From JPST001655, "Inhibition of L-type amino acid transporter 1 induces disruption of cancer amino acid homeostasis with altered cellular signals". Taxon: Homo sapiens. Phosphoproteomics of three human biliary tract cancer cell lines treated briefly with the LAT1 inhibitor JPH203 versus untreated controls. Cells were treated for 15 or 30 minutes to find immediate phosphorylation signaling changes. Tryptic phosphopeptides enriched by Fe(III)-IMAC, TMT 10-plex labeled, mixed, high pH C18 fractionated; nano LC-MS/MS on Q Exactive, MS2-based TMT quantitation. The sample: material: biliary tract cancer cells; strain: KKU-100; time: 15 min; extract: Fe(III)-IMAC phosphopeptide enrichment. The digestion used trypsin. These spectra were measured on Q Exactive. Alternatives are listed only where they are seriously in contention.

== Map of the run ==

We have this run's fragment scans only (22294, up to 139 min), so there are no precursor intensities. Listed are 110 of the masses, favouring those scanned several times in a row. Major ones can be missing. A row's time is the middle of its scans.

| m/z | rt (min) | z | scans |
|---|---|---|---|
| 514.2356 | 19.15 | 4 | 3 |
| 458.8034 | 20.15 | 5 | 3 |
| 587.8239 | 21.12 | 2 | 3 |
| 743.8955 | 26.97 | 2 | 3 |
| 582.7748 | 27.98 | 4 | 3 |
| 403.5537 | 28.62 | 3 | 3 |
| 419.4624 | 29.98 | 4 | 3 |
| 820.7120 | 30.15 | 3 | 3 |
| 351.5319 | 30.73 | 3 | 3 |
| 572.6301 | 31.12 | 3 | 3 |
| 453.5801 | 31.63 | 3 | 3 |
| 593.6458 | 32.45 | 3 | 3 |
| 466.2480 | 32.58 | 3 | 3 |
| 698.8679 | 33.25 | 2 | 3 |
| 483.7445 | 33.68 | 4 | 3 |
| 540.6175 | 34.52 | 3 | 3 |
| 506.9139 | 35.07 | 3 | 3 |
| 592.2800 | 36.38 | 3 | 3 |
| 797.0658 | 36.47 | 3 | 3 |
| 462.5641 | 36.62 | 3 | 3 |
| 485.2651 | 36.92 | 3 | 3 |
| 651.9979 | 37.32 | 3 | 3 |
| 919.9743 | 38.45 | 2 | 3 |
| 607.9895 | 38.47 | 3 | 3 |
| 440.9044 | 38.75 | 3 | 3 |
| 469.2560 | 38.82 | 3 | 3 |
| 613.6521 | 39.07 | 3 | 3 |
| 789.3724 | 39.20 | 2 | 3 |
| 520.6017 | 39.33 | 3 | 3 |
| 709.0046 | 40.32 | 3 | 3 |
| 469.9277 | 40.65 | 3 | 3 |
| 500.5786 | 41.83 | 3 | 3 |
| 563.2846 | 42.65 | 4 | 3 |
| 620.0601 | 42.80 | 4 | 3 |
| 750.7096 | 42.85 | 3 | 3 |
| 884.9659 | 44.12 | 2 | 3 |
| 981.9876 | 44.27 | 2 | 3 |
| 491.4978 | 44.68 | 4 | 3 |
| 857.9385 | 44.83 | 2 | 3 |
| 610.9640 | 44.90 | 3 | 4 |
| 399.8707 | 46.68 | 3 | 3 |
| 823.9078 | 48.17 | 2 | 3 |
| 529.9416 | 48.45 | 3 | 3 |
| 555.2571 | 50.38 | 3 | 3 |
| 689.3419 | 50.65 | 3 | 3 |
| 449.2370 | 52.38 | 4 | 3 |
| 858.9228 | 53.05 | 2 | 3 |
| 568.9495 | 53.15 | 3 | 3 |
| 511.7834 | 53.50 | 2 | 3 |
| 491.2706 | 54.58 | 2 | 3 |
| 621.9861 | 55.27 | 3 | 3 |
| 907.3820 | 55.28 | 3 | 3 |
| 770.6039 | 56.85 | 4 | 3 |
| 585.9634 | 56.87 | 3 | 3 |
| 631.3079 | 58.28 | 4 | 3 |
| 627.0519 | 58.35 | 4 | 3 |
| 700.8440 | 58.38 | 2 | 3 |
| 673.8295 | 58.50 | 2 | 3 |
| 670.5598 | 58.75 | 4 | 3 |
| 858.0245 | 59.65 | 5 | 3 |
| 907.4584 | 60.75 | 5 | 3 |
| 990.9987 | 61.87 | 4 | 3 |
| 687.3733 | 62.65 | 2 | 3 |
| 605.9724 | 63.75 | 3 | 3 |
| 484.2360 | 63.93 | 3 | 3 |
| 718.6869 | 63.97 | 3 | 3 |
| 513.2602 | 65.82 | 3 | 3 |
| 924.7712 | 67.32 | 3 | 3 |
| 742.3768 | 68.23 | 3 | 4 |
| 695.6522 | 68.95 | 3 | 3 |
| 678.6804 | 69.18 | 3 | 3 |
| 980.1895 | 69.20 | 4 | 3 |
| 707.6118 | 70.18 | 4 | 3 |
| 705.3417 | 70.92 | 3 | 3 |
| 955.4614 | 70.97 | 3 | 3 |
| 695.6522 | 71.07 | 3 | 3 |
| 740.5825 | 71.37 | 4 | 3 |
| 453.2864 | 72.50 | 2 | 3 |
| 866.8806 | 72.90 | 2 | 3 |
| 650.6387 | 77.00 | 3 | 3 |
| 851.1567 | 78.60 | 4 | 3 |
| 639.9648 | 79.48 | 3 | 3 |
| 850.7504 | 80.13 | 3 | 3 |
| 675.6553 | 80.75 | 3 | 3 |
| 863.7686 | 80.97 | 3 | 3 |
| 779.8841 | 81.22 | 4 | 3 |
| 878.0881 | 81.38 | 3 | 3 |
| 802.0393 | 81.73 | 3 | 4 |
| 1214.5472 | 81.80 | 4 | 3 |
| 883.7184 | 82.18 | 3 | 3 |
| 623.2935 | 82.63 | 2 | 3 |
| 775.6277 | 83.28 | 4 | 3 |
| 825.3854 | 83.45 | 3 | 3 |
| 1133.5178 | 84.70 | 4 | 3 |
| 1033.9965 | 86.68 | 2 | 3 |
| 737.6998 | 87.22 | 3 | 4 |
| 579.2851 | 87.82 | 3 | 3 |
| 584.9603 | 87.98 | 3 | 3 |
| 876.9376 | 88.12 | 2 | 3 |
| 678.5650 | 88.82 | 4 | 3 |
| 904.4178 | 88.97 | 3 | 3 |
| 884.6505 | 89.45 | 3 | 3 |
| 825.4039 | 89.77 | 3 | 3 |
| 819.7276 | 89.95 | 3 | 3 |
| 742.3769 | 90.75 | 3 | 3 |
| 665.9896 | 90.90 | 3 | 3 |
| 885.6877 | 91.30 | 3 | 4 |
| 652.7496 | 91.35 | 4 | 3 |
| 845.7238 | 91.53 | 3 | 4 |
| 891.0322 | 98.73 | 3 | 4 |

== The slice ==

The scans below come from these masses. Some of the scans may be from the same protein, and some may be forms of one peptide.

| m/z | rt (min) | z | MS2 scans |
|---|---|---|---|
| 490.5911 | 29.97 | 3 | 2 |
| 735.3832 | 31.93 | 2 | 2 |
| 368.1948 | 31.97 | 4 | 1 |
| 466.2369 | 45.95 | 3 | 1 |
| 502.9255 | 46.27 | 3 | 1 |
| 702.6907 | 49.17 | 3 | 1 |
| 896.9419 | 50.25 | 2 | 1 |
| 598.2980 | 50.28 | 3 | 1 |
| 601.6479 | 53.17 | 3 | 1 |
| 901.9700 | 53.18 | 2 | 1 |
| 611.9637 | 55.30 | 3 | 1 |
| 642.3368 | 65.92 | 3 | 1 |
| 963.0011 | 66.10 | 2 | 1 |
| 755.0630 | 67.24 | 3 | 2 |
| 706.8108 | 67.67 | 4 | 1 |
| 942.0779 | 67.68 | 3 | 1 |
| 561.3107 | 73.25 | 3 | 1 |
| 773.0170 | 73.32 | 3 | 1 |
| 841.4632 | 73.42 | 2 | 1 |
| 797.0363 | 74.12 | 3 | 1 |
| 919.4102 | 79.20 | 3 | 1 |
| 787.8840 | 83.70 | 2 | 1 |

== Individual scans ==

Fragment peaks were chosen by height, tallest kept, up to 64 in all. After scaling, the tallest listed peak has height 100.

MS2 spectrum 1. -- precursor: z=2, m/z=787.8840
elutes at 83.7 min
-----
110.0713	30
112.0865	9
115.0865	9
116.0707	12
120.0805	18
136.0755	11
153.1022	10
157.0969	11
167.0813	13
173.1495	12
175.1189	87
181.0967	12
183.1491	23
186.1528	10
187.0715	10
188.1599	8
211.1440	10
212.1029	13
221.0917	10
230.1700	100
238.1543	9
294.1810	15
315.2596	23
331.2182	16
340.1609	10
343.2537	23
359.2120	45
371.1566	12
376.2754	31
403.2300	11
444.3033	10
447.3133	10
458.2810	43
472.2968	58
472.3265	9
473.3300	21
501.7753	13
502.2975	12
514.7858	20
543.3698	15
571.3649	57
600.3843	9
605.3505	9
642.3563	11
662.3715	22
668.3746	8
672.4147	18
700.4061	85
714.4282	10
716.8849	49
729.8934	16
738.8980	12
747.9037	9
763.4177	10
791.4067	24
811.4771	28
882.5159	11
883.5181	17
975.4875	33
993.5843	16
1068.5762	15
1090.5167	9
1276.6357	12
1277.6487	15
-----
Peptide: [TMT6plex]-LDFGETT[Phospho]VLDR
Conf.: medium, 65%
Other possibilities: [TMT6plex]-LDFGET[Phospho]TVLDR, very low, 30%
The site of the modification is ambiguous.
Marked peaks for the leading candidate:
230.1700 tag ion
175.1189 y1
458.2810 b2
791.4067 b5
315.2596 a1
343.2537 b1
662.3715 b4
120.0805 immonium F
502.2975 y4
738.8980 p-H3PO4^2
403.2300 y3
763.4177 a5
605.3505 b3
112.0865 immonium R-NH3

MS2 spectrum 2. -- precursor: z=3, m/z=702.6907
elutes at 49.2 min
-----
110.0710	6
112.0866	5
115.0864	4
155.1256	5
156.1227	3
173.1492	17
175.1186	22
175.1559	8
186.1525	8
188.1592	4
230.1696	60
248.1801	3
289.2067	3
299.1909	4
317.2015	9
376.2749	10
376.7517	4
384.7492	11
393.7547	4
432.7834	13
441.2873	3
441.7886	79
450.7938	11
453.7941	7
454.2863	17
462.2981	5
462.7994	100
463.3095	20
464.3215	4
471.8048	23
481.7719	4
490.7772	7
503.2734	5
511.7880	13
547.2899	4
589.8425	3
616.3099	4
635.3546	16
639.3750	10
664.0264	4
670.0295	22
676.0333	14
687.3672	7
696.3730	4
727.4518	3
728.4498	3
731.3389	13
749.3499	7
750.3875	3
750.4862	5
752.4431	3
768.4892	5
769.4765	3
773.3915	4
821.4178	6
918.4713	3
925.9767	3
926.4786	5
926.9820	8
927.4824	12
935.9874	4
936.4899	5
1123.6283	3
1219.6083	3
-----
Peptide: [TMT6plex]-STES[Phospho]DVK[TMT6plex]ADGDSK[TMT6plex]
Conf.: fairly high, 95%
Marked peaks:
230.1696 tag ion
670.0295 p-H3PO4^3
463.3095 y2
635.3546 y4
731.3389 b5-H3PO4
639.3750 y8^2
376.2749 y1
317.2015 b1
687.3672 b9-H3PO4^2
821.4178 y6
547.2899 b3
773.3915 b11-H3PO4^2
616.3099 b4-H3PO4
750.3875 y5
289.2067 a1
589.8425 y7^2

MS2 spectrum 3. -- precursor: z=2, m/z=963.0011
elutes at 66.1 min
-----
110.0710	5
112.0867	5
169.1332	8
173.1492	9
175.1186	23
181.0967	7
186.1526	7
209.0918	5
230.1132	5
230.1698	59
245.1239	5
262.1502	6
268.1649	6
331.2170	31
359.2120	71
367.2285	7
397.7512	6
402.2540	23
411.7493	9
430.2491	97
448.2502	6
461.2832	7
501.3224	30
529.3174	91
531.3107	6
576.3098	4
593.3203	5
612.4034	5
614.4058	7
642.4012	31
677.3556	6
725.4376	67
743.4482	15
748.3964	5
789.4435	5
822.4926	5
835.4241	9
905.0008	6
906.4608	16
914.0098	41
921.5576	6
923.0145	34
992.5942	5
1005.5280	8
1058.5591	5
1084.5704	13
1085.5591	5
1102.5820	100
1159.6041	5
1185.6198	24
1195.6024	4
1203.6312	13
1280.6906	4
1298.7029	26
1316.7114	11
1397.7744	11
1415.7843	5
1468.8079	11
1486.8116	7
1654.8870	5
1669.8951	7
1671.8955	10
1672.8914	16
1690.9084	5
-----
Peptide: [TMT6plex]-EAVIT[Phospho]PVASATQSVSR
Conf.: high, 99%
Marked peaks:
1102.5820 y11
430.2491 b2
529.3174 b3
359.2120 b1
725.4376 b5-H3PO4
230.1698 tag ion
914.0098 p-H3PO4^2
642.4012 b4
331.2170 a1
501.3224 a3
1298.7029 y13-H3PO4
1185.6198 y12-H3PO4
402.2540 a2
175.1186 y1
906.4608 y9
1084.5704 y11-H2O
1468.8079 y15-H3PO4
1397.7744 y14-H3PO4
835.4241 y8
1005.5280 y10
614.4058 a4
921.5576 b7-H3PO4
262.1502 y2
448.2502 y4
268.1649 internal PVA
677.3556 y6
748.3964 y7
112.0867 immonium R-NH3
230.1132 internal TQ
1085.5591 y11-NH3
822.4926 b6-H3PO4
245.1239 y2-NH3
992.5942 b8-H3PO4
576.3098 y5

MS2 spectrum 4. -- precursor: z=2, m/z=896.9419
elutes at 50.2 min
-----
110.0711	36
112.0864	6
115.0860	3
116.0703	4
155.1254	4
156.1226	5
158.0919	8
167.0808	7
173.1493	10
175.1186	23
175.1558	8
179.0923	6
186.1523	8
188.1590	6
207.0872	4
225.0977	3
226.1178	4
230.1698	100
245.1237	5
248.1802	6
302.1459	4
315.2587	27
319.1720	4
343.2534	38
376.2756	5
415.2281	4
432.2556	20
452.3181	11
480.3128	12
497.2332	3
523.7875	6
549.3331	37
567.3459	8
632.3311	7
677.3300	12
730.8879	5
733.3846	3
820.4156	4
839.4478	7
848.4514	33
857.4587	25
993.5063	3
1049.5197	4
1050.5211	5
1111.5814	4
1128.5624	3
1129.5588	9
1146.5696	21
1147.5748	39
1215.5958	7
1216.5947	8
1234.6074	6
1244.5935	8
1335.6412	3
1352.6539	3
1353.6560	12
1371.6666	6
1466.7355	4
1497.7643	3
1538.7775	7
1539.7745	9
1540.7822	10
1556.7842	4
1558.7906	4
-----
Peptide: [TMT6plex]-LHS[Phospho]PGATSTAELGSR
Conf.: high, 99%
Marked peaks:
230.1698 tag ion
343.2534 b1
549.3331 b3-H3PO4
110.0711 immonium H
315.2587 a1
175.1186 y1
1146.5696 y12
432.2556 y4
480.3128 b2
452.3181 a2
1216.5947 y13-H3PO4+i
158.0919 y1-NH3
1215.5958 y13-H3PO4
632.3311 y6
112.0864 immonium R-NH3
245.1237 y2-NH3
1050.5211 y11+i
1049.5197 y11
820.4156 y8
319.1720 y3
226.1178 internal PGA
302.1459 y3-NH3
415.2281 y4-NH3
1128.5624 y12-H2O
733.3846 y7
1352.6539 y14-H3PO4

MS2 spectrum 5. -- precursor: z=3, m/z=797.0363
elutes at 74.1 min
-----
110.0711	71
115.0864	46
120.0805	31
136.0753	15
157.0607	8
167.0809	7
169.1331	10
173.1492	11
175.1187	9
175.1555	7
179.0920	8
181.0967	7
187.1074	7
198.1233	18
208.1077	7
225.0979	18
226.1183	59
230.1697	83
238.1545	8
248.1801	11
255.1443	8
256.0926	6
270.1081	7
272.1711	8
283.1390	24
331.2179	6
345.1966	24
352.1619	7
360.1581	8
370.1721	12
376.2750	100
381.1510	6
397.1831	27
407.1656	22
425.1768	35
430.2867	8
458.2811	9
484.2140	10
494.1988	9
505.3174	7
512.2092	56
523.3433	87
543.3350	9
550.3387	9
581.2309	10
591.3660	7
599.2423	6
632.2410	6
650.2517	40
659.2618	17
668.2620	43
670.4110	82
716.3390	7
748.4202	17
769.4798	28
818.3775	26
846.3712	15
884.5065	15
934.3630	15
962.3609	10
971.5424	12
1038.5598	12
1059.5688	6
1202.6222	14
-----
Peptide: [Acetyl]-ASSHSSS[Phospho]PVPQGSSSDVFFK[TMT6plex]
Conf.: high, 98%
Marked peaks:
376.2750 y1
523.3433 y2
230.1697 tag ion
670.4110 y3
110.0711 immonium H
226.1183 internal PQ
512.2092 b5
668.2620 b7-H3PO4
425.1768 b4
120.0805 immonium F
769.4798 y4
397.1831 a4
283.1390 internal PQG
407.1656 b4-H2O
198.1233 internal PQ-CO
225.0979 internal SH
884.5065 y5
934.3630 a9
1202.6222 y9
370.1721 internal PQGS
971.5424 y6
581.2309 b6-H2O
962.3609 b9
484.2140 a5
494.1988 b5-H2O
270.1081 b3-H2O
599.2423 b6

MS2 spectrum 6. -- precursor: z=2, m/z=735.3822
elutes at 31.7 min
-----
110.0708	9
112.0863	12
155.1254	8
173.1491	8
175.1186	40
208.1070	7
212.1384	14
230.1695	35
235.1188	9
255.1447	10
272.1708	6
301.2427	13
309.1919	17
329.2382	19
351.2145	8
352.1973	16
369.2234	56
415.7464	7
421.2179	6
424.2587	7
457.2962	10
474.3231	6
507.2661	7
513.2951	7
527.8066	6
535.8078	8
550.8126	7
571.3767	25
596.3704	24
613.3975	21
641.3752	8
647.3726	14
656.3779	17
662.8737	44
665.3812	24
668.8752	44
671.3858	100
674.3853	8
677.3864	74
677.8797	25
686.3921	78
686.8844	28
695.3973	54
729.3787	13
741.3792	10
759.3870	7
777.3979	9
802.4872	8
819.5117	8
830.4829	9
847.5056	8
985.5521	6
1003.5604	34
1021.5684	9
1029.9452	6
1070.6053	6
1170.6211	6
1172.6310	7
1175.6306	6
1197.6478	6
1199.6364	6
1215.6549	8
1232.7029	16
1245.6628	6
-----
Peptide: [TMT6plex]-VQRPHSS[Phospho]PPR
Conf.: high, 98%
Marked peaks:
686.3921 p-H3PO4^2
369.2234 y3
175.1186 y1
230.1695 tag ion
1003.5604 b7-H3PO4
596.3704 b3-NH3
613.3975 b3
329.2382 b1
352.1973 y3-NH3
301.2427 a1
112.0863 immonium R-NH3
457.2962 b2
255.1447 y2-NH3
830.4829 b5-NH3
110.0708 immonium H
847.5056 b5
351.2145 y3-H2O
819.5117 a5
759.3870 y7-H3PO4
424.2587 b5^2
415.7464 b5-NH3^2
550.8126 b8-H3PO4^2
272.1708 y2

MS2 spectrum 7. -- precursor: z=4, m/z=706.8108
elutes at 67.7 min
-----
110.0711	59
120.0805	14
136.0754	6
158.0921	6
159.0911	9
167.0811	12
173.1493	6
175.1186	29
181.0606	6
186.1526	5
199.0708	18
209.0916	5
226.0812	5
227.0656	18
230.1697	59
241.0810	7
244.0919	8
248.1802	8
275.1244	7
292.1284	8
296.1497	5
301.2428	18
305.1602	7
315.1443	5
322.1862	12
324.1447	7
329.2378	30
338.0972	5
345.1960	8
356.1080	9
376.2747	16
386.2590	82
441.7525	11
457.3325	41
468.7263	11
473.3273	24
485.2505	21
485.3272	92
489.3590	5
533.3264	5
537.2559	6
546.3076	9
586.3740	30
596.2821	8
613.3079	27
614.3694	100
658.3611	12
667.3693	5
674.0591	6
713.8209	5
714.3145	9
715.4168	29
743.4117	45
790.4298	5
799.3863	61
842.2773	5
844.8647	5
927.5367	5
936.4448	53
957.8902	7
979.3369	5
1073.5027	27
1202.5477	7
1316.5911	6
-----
Peptide: [TMT6plex]-VGVEEPS[Phospho]EEDQNEHHWQYFR
Conf.: high, 99%
Marked peaks:
614.3694 b4
485.3272 b3
386.2590 b2
799.3863 y5
230.1697 tag ion
110.0711 immonium H
936.4448 y6
743.4117 b5
457.3325 a3
329.2378 b1
586.3740 a4
715.4168 a5
175.1186 y1
1073.5027 y7
613.3079 y4
485.2505 y3
301.2428 a1
120.0805 immonium F
322.1862 y2
468.7263 y6^2
714.3145 y10-NH3^2
159.0911 immonium W
596.2821 y4-NH3
244.0919 internal DQ
292.1284 internal QY
305.1602 y2-NH3
324.1447 internal HW
275.1244 internal HH
1202.5477 y8
537.2559 y7^2
136.0754 immonium Y
158.0921 y1-NH3
1316.5911 y9
296.1497 internal HW-CO
713.8209 y10-H2O^2
315.1443 internal WQ
844.8647 y12^2

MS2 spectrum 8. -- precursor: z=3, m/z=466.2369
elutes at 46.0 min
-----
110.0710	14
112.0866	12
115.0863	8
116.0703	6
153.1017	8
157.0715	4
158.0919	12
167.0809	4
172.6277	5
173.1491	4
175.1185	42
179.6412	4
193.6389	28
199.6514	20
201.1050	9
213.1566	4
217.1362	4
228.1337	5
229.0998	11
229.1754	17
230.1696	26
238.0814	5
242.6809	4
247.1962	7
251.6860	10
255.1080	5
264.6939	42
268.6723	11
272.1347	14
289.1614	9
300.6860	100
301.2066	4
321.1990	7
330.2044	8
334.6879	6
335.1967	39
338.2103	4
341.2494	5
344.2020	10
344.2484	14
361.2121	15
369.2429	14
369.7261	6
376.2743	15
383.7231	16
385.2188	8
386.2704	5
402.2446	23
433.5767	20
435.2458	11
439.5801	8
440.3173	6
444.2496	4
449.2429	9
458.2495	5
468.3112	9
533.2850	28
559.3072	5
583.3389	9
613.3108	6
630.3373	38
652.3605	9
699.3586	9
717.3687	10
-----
Peptide: [TMT6plex]-RVDS[Phospho]PMLNR
Conf.: high, 99%
Marked peaks:
300.6860 b3^2
175.1185 y1
335.1967 b4-H3PO4^2
630.3373 y5
193.6389 b1^2
533.2850 y4
230.1696 tag ion
402.2446 y3
433.5767 p-H3PO4^3
383.7231 b5-H3PO4^2
272.1347 y2-NH3
112.0866 immonium R-NH3
158.0919 y1-NH3
229.0998 internal PM
449.2429 b6-H3PO4^2
583.3389 b3-NH3
699.3586 y6-H3PO4
468.3112 b2-NH3
201.1050 internal PM-CO
289.1614 y2
385.2188 y3-NH3
613.3108 y5-NH3
386.2704 b1
228.1337 internal LN

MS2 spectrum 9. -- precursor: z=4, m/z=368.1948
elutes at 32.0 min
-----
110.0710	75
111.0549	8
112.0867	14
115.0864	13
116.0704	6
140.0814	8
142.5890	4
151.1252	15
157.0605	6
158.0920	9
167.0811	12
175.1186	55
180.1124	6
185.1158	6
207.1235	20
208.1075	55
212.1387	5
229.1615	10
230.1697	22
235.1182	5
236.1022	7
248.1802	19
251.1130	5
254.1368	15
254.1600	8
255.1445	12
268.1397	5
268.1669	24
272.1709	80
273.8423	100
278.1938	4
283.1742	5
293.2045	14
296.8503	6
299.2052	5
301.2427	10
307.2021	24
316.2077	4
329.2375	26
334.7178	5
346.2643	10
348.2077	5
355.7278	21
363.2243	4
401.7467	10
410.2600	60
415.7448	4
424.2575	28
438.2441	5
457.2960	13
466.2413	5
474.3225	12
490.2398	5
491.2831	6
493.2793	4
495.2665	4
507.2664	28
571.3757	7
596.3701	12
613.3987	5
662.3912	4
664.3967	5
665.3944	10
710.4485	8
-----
The same neutral mass as scan 6, at another charge and at about the same time. Recurring here: that scan's b1, b2, b3, b5^2, y1 and y2.
Peptide: [TMT6plex]-VQRPHSS[Phospho]PPR
Conf.: fairly high, 85%
Other possibilities: [TMT6plex]-VQRPHS[Phospho]SPPR, very low, 10%
The site of the modification is ambiguous.
Marked peaks for the leading candidate:
272.1709 y2
110.0710 immonium H
175.1186 y1
424.2575 b5^2
329.2375 b1
307.2021 b3^2
230.1697 tag ion
355.7278 b4^2
112.0867 immonium R-NH3
457.2960 b2
255.1445 y2-NH3
596.3701 b3-NH3
301.2427 a1
158.0920 y1-NH3
254.1600 y2-H2O
710.4485 b4
185.1158 y3^2
438.2441 y4-H3PO4
613.3987 b3
283.1742 b5^3
415.7448 b5-NH3^2

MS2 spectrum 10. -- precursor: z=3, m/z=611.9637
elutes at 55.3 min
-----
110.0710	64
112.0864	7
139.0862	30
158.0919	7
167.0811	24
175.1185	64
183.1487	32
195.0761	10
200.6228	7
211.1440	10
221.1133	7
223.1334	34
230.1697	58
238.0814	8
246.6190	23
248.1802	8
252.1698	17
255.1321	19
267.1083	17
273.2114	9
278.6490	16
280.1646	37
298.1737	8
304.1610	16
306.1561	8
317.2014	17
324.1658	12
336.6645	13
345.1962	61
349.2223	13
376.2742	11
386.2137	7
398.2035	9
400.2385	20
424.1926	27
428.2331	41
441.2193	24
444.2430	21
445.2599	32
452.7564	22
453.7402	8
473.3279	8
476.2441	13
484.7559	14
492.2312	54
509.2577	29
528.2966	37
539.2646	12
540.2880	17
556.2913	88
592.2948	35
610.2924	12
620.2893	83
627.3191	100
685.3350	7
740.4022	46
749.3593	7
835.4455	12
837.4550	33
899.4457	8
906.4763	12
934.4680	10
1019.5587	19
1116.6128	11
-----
Peptide: [TMT6plex]-DM[Oxidation]QPLS[Phospho]PISVHER
Conf.: high, 99%
Marked peaks:
627.3191 y5
556.2913 b3-CH4SO
620.2893 b3
110.0710 immonium H
175.1185 y1
345.1962 b1
230.1697 tag ion
492.2312 b2
740.4022 y6
428.2331 b2-CH4SO
280.1646 internal PIS-H2O
592.2948 a3
837.4550 y7
183.1487 internal PL-CO
424.1926 y3-NH3
441.2193 y3
1019.5587 y9-H3PO4
540.2880 y4
267.1083 internal HE
317.2014 a1
304.1610 y2
906.4763 y8-H3PO4
324.1658 internal SVH
610.2924 y5-NH3
1116.6128 y10-H3PO4
211.1440 internal PL
306.1561 internal SVH-H2O
298.1737 internal PIS
453.7402 y8-H3PO4^2
899.4457 b6-H3PO4
112.0864 immonium R-NH3
158.0919 y1-NH3
221.1133 y3^2

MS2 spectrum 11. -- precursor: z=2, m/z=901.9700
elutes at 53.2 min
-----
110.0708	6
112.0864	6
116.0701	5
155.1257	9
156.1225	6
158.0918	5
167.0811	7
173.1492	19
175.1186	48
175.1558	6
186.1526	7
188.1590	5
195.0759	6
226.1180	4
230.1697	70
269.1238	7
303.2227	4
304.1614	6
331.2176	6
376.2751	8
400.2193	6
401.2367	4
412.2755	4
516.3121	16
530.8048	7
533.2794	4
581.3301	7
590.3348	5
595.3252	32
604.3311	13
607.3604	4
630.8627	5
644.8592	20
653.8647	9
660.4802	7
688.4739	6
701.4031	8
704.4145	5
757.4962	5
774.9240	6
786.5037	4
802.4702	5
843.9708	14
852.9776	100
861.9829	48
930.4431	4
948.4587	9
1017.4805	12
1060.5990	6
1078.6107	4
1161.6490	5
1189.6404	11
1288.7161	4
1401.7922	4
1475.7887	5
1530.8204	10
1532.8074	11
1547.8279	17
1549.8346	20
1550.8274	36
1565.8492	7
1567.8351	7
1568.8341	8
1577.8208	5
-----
Peptide: [TMT6plex]-TK[TMT6plex]S[Phospho]SSEEVLER
Conf.: medium, 80%
Other possibilities: [TMT6plex]-TK[TMT6plex]SSS[Phospho]EEVLER, very low, 10%; [TMT6plex]-TK[TMT6plex]SS[Phospho]SEEVLER, very low, 5%
The site of the modification is ambiguous.
Marked peaks for the leading candidate:
852.9776 p-H3PO4^2
230.1697 tag ion
175.1186 y1
595.3252 b7-H3PO4^2
644.8592 b8-H3PO4^2
516.3121 y4
1017.4805 y9-H3PO4
1189.6404 b7-H3PO4
948.4587 y8
701.4031 b9-H3PO4^2
660.4802 a2
530.8048 b6-H3PO4^2
304.1614 y2
1060.5990 b6-H3PO4
400.2193 y3-NH3
112.0864 immonium R-NH3
331.2176 b1
688.4739 b2
757.4962 b3-H3PO4
158.0918 y1-NH3
1288.7161 b8-H3PO4
930.4431 y8-H2O
1401.7922 b9-H3PO4
303.2227 a1

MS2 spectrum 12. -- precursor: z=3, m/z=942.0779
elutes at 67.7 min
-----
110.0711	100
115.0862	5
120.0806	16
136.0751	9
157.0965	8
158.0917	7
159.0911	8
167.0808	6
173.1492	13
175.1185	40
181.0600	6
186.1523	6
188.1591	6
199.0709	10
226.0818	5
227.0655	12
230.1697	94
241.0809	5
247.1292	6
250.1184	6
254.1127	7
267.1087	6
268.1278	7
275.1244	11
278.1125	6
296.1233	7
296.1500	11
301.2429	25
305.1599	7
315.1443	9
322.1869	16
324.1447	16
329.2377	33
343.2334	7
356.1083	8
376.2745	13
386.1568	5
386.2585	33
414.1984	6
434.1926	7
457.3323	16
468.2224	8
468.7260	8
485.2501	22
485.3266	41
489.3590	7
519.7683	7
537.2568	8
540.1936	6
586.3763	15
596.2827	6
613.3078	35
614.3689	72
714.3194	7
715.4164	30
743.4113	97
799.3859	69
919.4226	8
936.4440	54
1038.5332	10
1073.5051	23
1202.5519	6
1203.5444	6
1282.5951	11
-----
Same neutral mass as scan 7, in a different charge state and at about the same time. Recurring here: that scan's y3, y4, y5, y6, y6^2, y7, y7^2 and y8.
Peptide: [TMT6plex]-VGVEEPS[Phospho]EEDQNEHHWQYFR
Conf.: high, 99%
Marked peaks:
110.0711 immonium H
743.4113 b5
230.1697 tag ion
614.3689 b4
799.3859 y5
936.4440 y6
485.3266 b3
175.1185 y1
613.3078 y4
329.2377 b1
386.2585 b2
715.4164 a5
301.2429 a1
1073.5051 y7
485.2501 y3
324.1447 internal HW
457.3323 a3
120.0806 immonium F
322.1869 y2
586.3763 a4
1282.5951 b10-H3PO4
275.1244 internal HH
296.1500 internal HW-CO
1038.5332 b8-H3PO4
136.0751 immonium Y
315.1443 internal WQ
468.7260 y6^2
919.4226 y6-NH3
537.2568 y7^2
468.2224 y3-NH3
159.0911 immonium W
157.0965 internal GV
714.3194 y10-NH3^2
158.0917 y1-NH3
305.1599 y2-NH3
1202.5519 y8
596.2827 y4-NH3
267.1087 internal EH
247.1292 internal HH-CO

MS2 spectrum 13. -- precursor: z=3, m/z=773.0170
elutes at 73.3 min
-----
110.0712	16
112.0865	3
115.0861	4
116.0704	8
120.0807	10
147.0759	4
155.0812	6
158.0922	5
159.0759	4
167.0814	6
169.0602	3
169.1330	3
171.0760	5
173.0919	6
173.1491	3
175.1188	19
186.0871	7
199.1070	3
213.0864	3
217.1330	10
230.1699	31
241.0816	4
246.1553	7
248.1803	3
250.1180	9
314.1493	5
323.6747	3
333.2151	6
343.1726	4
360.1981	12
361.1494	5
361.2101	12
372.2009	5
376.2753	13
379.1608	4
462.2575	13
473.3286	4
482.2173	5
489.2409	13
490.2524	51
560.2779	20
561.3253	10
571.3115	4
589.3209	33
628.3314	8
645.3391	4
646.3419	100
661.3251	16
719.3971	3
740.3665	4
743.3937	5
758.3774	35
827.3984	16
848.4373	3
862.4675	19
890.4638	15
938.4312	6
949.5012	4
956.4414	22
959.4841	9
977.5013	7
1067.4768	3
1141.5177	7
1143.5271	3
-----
Peptide: [TMT6plex]-MEVGPFSTGQES[Phospho]PTAENAR
Conf.: high, 99%
Marked peaks:
646.3419 b4
490.2524 b2
758.3774 y7
589.3209 b3
230.1699 tag ion
956.4414 y9-H3PO4
560.2779 y5
862.4675 a6
175.1188 y1
827.3984 y8-H3PO4
661.3251 y6
890.4638 b6
489.2409 y4
462.2575 a2
360.1981 y3
361.2101 b1
120.0807 immonium F
561.3253 a3
959.4841 b7-H2O
628.3314 b4-H2O
1141.5177 y11-H3PO4
186.0871 internal GQ
977.5013 b7
246.1553 y2
173.0919 internal TA
333.2151 a1
155.0812 internal GP
743.3937 b5
158.0922 y1-NH3
159.0759 internal TG
571.3115 b3-H2O
343.1726 y3-NH3
949.5012 a7
112.0865 immonium R-NH3
199.1070 internal PT

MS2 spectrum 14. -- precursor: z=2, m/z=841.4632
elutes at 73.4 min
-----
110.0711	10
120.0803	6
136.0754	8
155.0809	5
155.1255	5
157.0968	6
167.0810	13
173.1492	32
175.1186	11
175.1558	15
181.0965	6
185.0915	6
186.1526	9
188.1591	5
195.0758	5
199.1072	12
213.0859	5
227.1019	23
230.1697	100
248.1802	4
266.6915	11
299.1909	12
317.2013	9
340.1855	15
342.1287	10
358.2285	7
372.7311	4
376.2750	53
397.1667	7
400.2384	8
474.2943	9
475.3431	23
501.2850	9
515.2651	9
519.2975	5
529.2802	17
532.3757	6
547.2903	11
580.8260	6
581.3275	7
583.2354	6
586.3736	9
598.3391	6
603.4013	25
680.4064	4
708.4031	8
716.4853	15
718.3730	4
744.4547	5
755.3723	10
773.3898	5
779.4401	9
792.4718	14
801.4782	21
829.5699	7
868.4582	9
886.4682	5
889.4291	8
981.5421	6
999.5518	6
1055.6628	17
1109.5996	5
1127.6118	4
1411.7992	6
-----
Peptide: [TMT6plex]-S[Phospho]TEPELIQVK[TMT6plex]
Conf.: fairly high, 85%
Other possibilities: [TMT6plex]-ST[Phospho]EPELIQVK[TMT6plex], very low, 15%
The site of the modification is ambiguous.
Marked peaks for the leading candidate:
230.1697 tag ion
376.2750 y1
603.4013 y3
475.3431 y2
529.2802 b3-H3PO4
1055.6628 y7
716.4853 y4
340.1855 internal PEL
792.4718 p-H3PO4^2
755.3723 b5-H3PO4
586.3736 y3-NH3
868.4582 b6-H3PO4
400.2384 b2-H3PO4
397.1667 b1
581.3275 internal PELIQ
829.5699 y5
981.5421 b7-H3PO4
1109.5996 b8-H3PO4

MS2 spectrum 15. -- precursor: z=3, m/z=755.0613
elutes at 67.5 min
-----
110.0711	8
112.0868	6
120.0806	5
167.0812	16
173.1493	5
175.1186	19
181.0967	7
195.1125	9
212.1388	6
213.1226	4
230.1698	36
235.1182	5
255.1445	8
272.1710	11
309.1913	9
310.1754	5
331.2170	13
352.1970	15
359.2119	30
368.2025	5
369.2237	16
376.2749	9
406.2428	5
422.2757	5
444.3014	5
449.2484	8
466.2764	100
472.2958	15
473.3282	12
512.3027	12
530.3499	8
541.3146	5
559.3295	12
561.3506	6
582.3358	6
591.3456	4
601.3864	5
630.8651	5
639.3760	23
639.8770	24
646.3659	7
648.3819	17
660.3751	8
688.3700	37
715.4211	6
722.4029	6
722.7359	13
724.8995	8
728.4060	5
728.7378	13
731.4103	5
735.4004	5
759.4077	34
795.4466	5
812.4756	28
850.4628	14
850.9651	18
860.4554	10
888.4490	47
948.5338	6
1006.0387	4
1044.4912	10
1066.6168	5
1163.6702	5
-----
Peptide: [TMT6plex]-ELSEAEPPPLRAPT[Phospho]PPPR
Conf.: high, 99%
Marked peaks:
466.2764 y4
888.4490 b6
688.3700 b4
230.1698 tag ion
759.4077 b5
359.2119 b1
639.8770 y12-H3PO4^2+i
639.3760 y12-H3PO4^2
175.1186 y1
850.9651 b14-H3PO4^2+i
369.2237 y3
352.1970 y3-NH3
472.2958 b2
850.4628 b14-H3PO4^2
331.2170 a1
722.7359 p-H3PO4^3+i
559.3295 b3
272.1710 y2
860.4554 a6
195.1125 internal PP
449.2484 y4-NH3
660.3751 a4
255.1445 y2-NH3
724.8995 b11^2
646.3659 y6-H3PO4
722.4029 p-H3PO4^3
112.0868 immonium R-NH3
561.3506 internal PPPLR
444.3014 a2
731.4103 a5
541.3146 b3-H2O

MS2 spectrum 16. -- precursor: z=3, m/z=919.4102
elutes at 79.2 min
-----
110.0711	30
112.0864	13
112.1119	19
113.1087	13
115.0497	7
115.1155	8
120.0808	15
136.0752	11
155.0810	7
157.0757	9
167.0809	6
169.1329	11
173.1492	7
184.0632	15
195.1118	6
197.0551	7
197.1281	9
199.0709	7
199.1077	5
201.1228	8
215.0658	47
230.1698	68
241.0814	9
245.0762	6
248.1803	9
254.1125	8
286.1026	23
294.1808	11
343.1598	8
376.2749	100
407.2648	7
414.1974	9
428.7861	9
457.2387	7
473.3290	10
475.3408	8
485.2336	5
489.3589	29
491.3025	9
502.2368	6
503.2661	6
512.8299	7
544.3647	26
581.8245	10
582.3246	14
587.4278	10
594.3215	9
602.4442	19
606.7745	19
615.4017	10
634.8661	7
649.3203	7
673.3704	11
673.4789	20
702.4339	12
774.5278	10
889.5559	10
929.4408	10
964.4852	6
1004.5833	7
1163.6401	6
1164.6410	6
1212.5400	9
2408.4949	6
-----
Peptide: none found

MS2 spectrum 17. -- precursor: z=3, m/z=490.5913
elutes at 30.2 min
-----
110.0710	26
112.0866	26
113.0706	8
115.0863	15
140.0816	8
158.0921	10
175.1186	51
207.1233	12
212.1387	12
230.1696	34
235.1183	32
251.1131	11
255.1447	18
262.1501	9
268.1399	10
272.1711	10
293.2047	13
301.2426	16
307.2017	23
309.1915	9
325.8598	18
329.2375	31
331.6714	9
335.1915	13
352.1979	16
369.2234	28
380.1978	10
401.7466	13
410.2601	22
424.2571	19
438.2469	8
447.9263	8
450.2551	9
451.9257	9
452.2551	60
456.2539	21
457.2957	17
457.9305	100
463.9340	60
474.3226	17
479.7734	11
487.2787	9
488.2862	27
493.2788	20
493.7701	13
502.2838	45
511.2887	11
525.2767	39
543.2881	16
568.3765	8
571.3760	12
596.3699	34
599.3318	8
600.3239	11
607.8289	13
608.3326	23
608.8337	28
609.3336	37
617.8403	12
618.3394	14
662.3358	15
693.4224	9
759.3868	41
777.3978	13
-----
The same neutral mass as scan 9, in a different charge state, but 2 min earlier. Shared peaks include scan 9's b1, b2, b3^2, b5^2, y1 and y2.
Peptide: [TMT6plex]-VQRPHSS[Phospho]PPR
Conf.: medium, 80%
Other possibilities: [TMT6plex]-VQRPHS[Phospho]SPPR, very low, 15%
The site of the modification is ambiguous.
Marked peaks for the leading candidate:
457.9305 p-H3PO4^3
175.1186 y1
502.2838 b7-H3PO4^2
759.3868 y7-H3PO4
525.2767 y5-H3PO4
230.1696 tag ion
596.3699 b3-NH3
235.1183 internal PH
329.2375 b1
369.2234 y3
110.0710 immonium H
112.0866 immonium R-NH3
307.2017 b3^2
424.2571 b5^2
255.1447 y2-NH3
457.2957 b2
352.1979 y3-NH3
301.2426 a1
662.3358 y6-H3PO4
207.1233 internal PH-CO
158.0921 y1-NH3
272.1711 y2
380.1978 y7-H3PO4^2
693.4224 b4-NH3
331.6714 y6-H3PO4^2
599.3318 b9-H3PO4^2
438.2469 y4-H3PO4

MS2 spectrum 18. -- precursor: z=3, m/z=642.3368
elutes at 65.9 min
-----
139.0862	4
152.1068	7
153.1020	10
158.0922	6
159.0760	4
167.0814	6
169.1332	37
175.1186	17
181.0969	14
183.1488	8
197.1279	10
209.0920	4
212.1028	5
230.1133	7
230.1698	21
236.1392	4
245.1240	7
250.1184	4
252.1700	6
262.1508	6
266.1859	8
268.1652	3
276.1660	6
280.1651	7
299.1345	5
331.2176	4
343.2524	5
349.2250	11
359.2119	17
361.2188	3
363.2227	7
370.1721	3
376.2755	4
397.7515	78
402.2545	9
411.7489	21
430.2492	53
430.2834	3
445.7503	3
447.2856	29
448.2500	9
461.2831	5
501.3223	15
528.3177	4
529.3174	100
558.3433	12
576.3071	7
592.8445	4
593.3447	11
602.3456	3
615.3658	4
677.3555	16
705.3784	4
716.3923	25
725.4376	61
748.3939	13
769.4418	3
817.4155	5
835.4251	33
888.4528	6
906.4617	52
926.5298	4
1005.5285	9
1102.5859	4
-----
The same neutral mass as scan 3, at another charge and at about the same time. The peaks in common include scan 3's y4, y5, y6, y7, y8, y9, y10 and y11.
Peptide: [TMT6plex]-EAVIT[Phospho]PVASATQSVSR
Conf.: high, 99%
Marked peaks:
529.3174 b3
725.4376 b5-H3PO4
430.2492 b2
906.4617 y9
169.1332 internal PV-CO
835.4251 y8
230.1698 tag ion
359.2119 b1
175.1186 y1
677.3555 y6
501.3223 a3
748.3939 y7
197.1279 internal PV
1005.5285 y10
448.2500 y4
402.2545 a2
230.1133 internal TQ
576.3071 y5
245.1240 y2-NH3
888.4528 y9-H2O
262.1508 y2
158.0922 y1-NH3
817.4155 y8-H2O
212.1028 internal TQ-H2O
331.2176 a1
1102.5859 y11
159.0760 internal AS
361.2188 y3
268.1652 internal PVA

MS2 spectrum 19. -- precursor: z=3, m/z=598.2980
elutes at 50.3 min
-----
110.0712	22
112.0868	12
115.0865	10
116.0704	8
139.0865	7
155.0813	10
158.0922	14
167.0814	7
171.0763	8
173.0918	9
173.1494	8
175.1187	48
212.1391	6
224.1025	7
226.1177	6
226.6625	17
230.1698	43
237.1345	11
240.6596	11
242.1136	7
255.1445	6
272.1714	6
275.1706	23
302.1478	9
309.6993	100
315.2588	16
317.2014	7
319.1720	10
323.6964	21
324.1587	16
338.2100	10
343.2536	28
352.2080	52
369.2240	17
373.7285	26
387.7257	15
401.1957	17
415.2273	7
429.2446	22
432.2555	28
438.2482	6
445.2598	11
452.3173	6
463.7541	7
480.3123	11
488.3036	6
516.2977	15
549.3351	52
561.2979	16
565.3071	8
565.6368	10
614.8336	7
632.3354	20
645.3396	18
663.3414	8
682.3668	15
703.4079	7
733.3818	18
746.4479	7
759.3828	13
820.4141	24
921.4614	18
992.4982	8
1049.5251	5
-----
The same neutral mass as scan 4, in a different charge state and at about the same time. Shared peaks include scan 4's b2, y1, y3, y4, y6, y7, y8 and y11.
Peptide: [TMT6plex]-LHS[Phospho]PGATSTAELGSR
Conf.: high, 99%
Marked peaks:
352.2080 b5-H3PO4^2
549.3351 b3-H3PO4
175.1187 y1
230.1698 tag ion
343.2536 b1
432.2555 y4
820.4141 y8
275.1706 b3-H3PO4^2
110.0712 immonium H
323.6964 b4-H3PO4^2
632.3354 y6
921.4614 y9
733.3818 y7
401.1957 b5^2
561.2979 y5
315.2588 a1
324.1587 b3^2
387.7257 b6-H3PO4^2
158.0922 y1-NH3
112.0868 immonium R-NH3
480.3123 b2
240.6596 b2^2
319.1720 y3
155.0813 internal PG
565.6368 p-H3PO4^3
173.0918 internal AT
302.1478 y3-NH3
992.4982 y10
703.4079 b5-H3PO4
415.2273 y4-NH3
438.2482 b7-H3PO4^2
226.1177 internal PGA
452.3173 a2
1049.5251 y11

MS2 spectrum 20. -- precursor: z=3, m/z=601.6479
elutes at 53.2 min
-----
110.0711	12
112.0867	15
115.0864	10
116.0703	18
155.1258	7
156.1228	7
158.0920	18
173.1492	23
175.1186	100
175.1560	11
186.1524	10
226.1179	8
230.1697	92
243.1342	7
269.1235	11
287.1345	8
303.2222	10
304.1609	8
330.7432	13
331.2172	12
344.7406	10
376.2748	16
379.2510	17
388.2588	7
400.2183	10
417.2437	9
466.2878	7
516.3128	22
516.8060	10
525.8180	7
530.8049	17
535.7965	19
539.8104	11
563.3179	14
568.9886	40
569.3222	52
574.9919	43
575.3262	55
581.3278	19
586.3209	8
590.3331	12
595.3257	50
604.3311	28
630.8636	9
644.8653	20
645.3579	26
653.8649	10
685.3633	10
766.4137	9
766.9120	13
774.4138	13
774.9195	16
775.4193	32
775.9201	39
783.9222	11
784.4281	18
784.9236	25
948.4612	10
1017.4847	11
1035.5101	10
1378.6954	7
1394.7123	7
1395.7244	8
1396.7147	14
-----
Peptide: [TMT6plex]-TK[TMT6plex]S[Phospho]SSEEVLER
Conf.: fairly high, 90%
Other possibilities: [TMT6plex]-TK[TMT6plex]SSS[Phospho]EEVLER, very low, 5%
The site of the modification is ambiguous.
Marked peaks for the leading candidate:
175.1186 y1
230.1697 tag ion
569.3222 p-H3PO4^3+i
595.3257 b7-H3PO4^2
568.9886 p-H3PO4^3
645.3579 y5
516.3128 y4
644.8653 b8-H3PO4^2
158.0920 y1-NH3
379.2510 b3-H3PO4^2
530.8049 b6-H3PO4^2
112.0867 immonium R-NH3
331.2172 b1
1017.4847 y9-H3PO4
400.2183 y3-NH3
303.2222 a1
948.4612 y8
344.7406 b2^2
417.2437 y3
304.1609 y2
287.1345 y2-NH3
466.2878 b5-H3PO4^2

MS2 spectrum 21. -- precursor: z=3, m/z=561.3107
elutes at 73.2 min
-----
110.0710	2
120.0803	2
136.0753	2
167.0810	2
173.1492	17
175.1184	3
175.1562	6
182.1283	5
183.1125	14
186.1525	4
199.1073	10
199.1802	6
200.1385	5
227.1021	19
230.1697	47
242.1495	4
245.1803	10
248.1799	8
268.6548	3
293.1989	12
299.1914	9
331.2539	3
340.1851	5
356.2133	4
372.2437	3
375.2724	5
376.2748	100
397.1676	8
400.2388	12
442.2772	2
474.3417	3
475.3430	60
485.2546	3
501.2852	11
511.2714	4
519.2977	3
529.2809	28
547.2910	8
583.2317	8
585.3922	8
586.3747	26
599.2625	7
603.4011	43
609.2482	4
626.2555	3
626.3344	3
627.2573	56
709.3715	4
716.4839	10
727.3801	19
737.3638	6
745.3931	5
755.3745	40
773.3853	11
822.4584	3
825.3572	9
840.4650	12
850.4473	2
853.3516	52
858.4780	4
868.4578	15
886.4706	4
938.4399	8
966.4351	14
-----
The same neutral mass as scan 14, at another charge and at about the same time. The peaks in common include scan 14's b1, y1, y2, y3 and y4.
Peptide: [TMT6plex]-S[Phospho]TEPELIQVK[TMT6plex]
Conf.: high, 98%
Marked peaks:
376.2748 y1
475.3430 y2
627.2573 b3
853.3516 b5
230.1697 tag ion
603.4011 y3
755.3745 b5-H3PO4
529.2809 b3-H3PO4
586.3747 y3-NH3
227.1021 internal EP
868.4578 b6-H3PO4
966.4351 b6
400.2388 b2-H3PO4
716.4839 y4
199.1073 internal EP-CO
825.3572 a5
397.1676 b1
938.4399 a6
585.3922 y3-H2O
599.2625 a3
340.1851 internal PEL
242.1495 internal IQ
609.2482 b3-H2O
626.3344 b4-H3PO4

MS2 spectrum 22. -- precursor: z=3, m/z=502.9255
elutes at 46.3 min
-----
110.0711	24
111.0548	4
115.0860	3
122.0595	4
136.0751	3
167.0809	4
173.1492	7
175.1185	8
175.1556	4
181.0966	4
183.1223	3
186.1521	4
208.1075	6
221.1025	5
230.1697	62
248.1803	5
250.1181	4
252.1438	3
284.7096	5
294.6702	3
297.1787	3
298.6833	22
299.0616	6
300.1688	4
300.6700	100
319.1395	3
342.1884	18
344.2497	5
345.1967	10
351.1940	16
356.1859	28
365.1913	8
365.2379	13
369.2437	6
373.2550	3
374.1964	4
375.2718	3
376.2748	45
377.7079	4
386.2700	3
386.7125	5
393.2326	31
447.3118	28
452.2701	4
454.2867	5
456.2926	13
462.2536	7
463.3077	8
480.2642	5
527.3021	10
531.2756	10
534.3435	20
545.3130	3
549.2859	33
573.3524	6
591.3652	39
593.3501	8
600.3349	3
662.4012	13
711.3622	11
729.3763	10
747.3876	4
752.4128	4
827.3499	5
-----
Peptide: [TMT6plex]-YSS[Phospho]PTAGSAK[TMT6plex]
Conf.: high, 98%
Marked peaks:
230.1697 tag ion
376.2748 y1
591.3652 y4
549.2859 b3-H3PO4
393.2326 b1
447.3118 y2
534.3435 y3
365.2379 a1
662.4012 y5
462.2536 b2-H2O
573.3524 y4-H2O
480.2642 b2
827.3499 b5-H2O
747.3876 b5-H3PO4
452.2701 a2
136.0751 immonium Y

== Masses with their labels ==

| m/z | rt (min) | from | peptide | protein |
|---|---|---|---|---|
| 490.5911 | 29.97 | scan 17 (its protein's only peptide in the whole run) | [TMT6plex]-VQRPHSS[Phospho]PPR (site uncertain) | TCP11L1 (rests on one peptide) |
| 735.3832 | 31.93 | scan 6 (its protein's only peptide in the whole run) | [TMT6plex]-VQRPHSS[Phospho]PPR | TCP11L1 (rests on one peptide) |
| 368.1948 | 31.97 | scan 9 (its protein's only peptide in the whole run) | [TMT6plex]-VQRPHSS[Phospho]PPR (site uncertain) | TCP11L1 (rests on one peptide) |
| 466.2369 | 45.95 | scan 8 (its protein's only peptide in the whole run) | [TMT6plex]-RVDS[Phospho]PMLNR | BRSK2 (rests on one peptide) |
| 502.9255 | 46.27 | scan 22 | [TMT6plex]-YSS[Phospho]PTAGSAK[TMT6plex] | RBL1 |
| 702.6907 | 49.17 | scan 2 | [TMT6plex]-STES[Phospho]DVK[TMT6plex]ADGDSK[TMT6plex] | LAS1L |
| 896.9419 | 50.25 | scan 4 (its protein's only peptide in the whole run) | [TMT6plex]-LHS[Phospho]PGATSTAELGSR | CEP250 (rests on one peptide) |
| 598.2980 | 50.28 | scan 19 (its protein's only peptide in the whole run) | [TMT6plex]-LHS[Phospho]PGATSTAELGSR | CEP250 (rests on one peptide) |
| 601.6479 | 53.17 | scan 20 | [TMT6plex]-TK[TMT6plex]S[Phospho]SSEEVLER (site uncertain) | SLC9A7 |
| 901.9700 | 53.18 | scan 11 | [TMT6plex]-TK[TMT6plex]S[Phospho]SSEEVLER (site uncertain) | SLC9A7 |
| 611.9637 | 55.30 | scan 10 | [TMT6plex]-DM[Oxidation]QPLS[Phospho]PISVHER | RBL1 |
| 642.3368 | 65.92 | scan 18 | [TMT6plex]-EAVIT[Phospho]PVASATQSVSR | RBL1 |
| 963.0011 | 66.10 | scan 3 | [TMT6plex]-EAVIT[Phospho]PVASATQSVSR | RBL1 |
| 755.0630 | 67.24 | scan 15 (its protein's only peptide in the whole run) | [TMT6plex]-ELSEAEPPPLRAPT[Phospho]PPPR | RHOV (rests on one peptide) |
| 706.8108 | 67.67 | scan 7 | [TMT6plex]-VGVEEPS[Phospho]EEDQNEHHWQYFR | SLC9A7 |
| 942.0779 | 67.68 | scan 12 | [TMT6plex]-VGVEEPS[Phospho]EEDQNEHHWQYFR | SLC9A7 |
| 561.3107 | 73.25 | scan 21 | [TMT6plex]-S[Phospho]TEPELIQVK[TMT6plex] | SLC1A5 |
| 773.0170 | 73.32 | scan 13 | [TMT6plex]-MEVGPFSTGQES[Phospho]PTAENAR | LAS1L |
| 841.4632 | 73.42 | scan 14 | [TMT6plex]-S[Phospho]TEPELIQVK[TMT6plex] (site uncertain) | SLC1A5 |
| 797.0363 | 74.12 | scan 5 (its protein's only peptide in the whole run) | [Acetyl]-ASSHSSS[Phospho]PVPQGSSSDVFFK[TMT6plex] | VPS54 (rests on one peptide) |
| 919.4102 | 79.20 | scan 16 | unknown | - |
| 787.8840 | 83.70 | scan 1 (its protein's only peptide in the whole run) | [TMT6plex]-LDFGETT[Phospho]VLDR (site uncertain) | MAP3K5 (rests on one peptide) |

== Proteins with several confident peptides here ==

- Scans 2 and 13: 2 peptides of Ribosomal biogenesis protein LAS1L (LAS1L, Q9Y4W2). These scans cover residues 235-247 and 606-624 of its 734 residues.
- Scans 3, 10, 18 and 22: 3 peptides of Retinoblastoma-like protein 1 (RBL1, P28749). These scans cover residues 381-396 and 635-657 of its 1068 residues.
- Scans 7, 11, 12 and 20: 2 peptides of Sodium/hydrogen exchanger 7 (SLC9A7, Q96T83). These scans cover residues 539-558 and 691-701 of its 725 residues.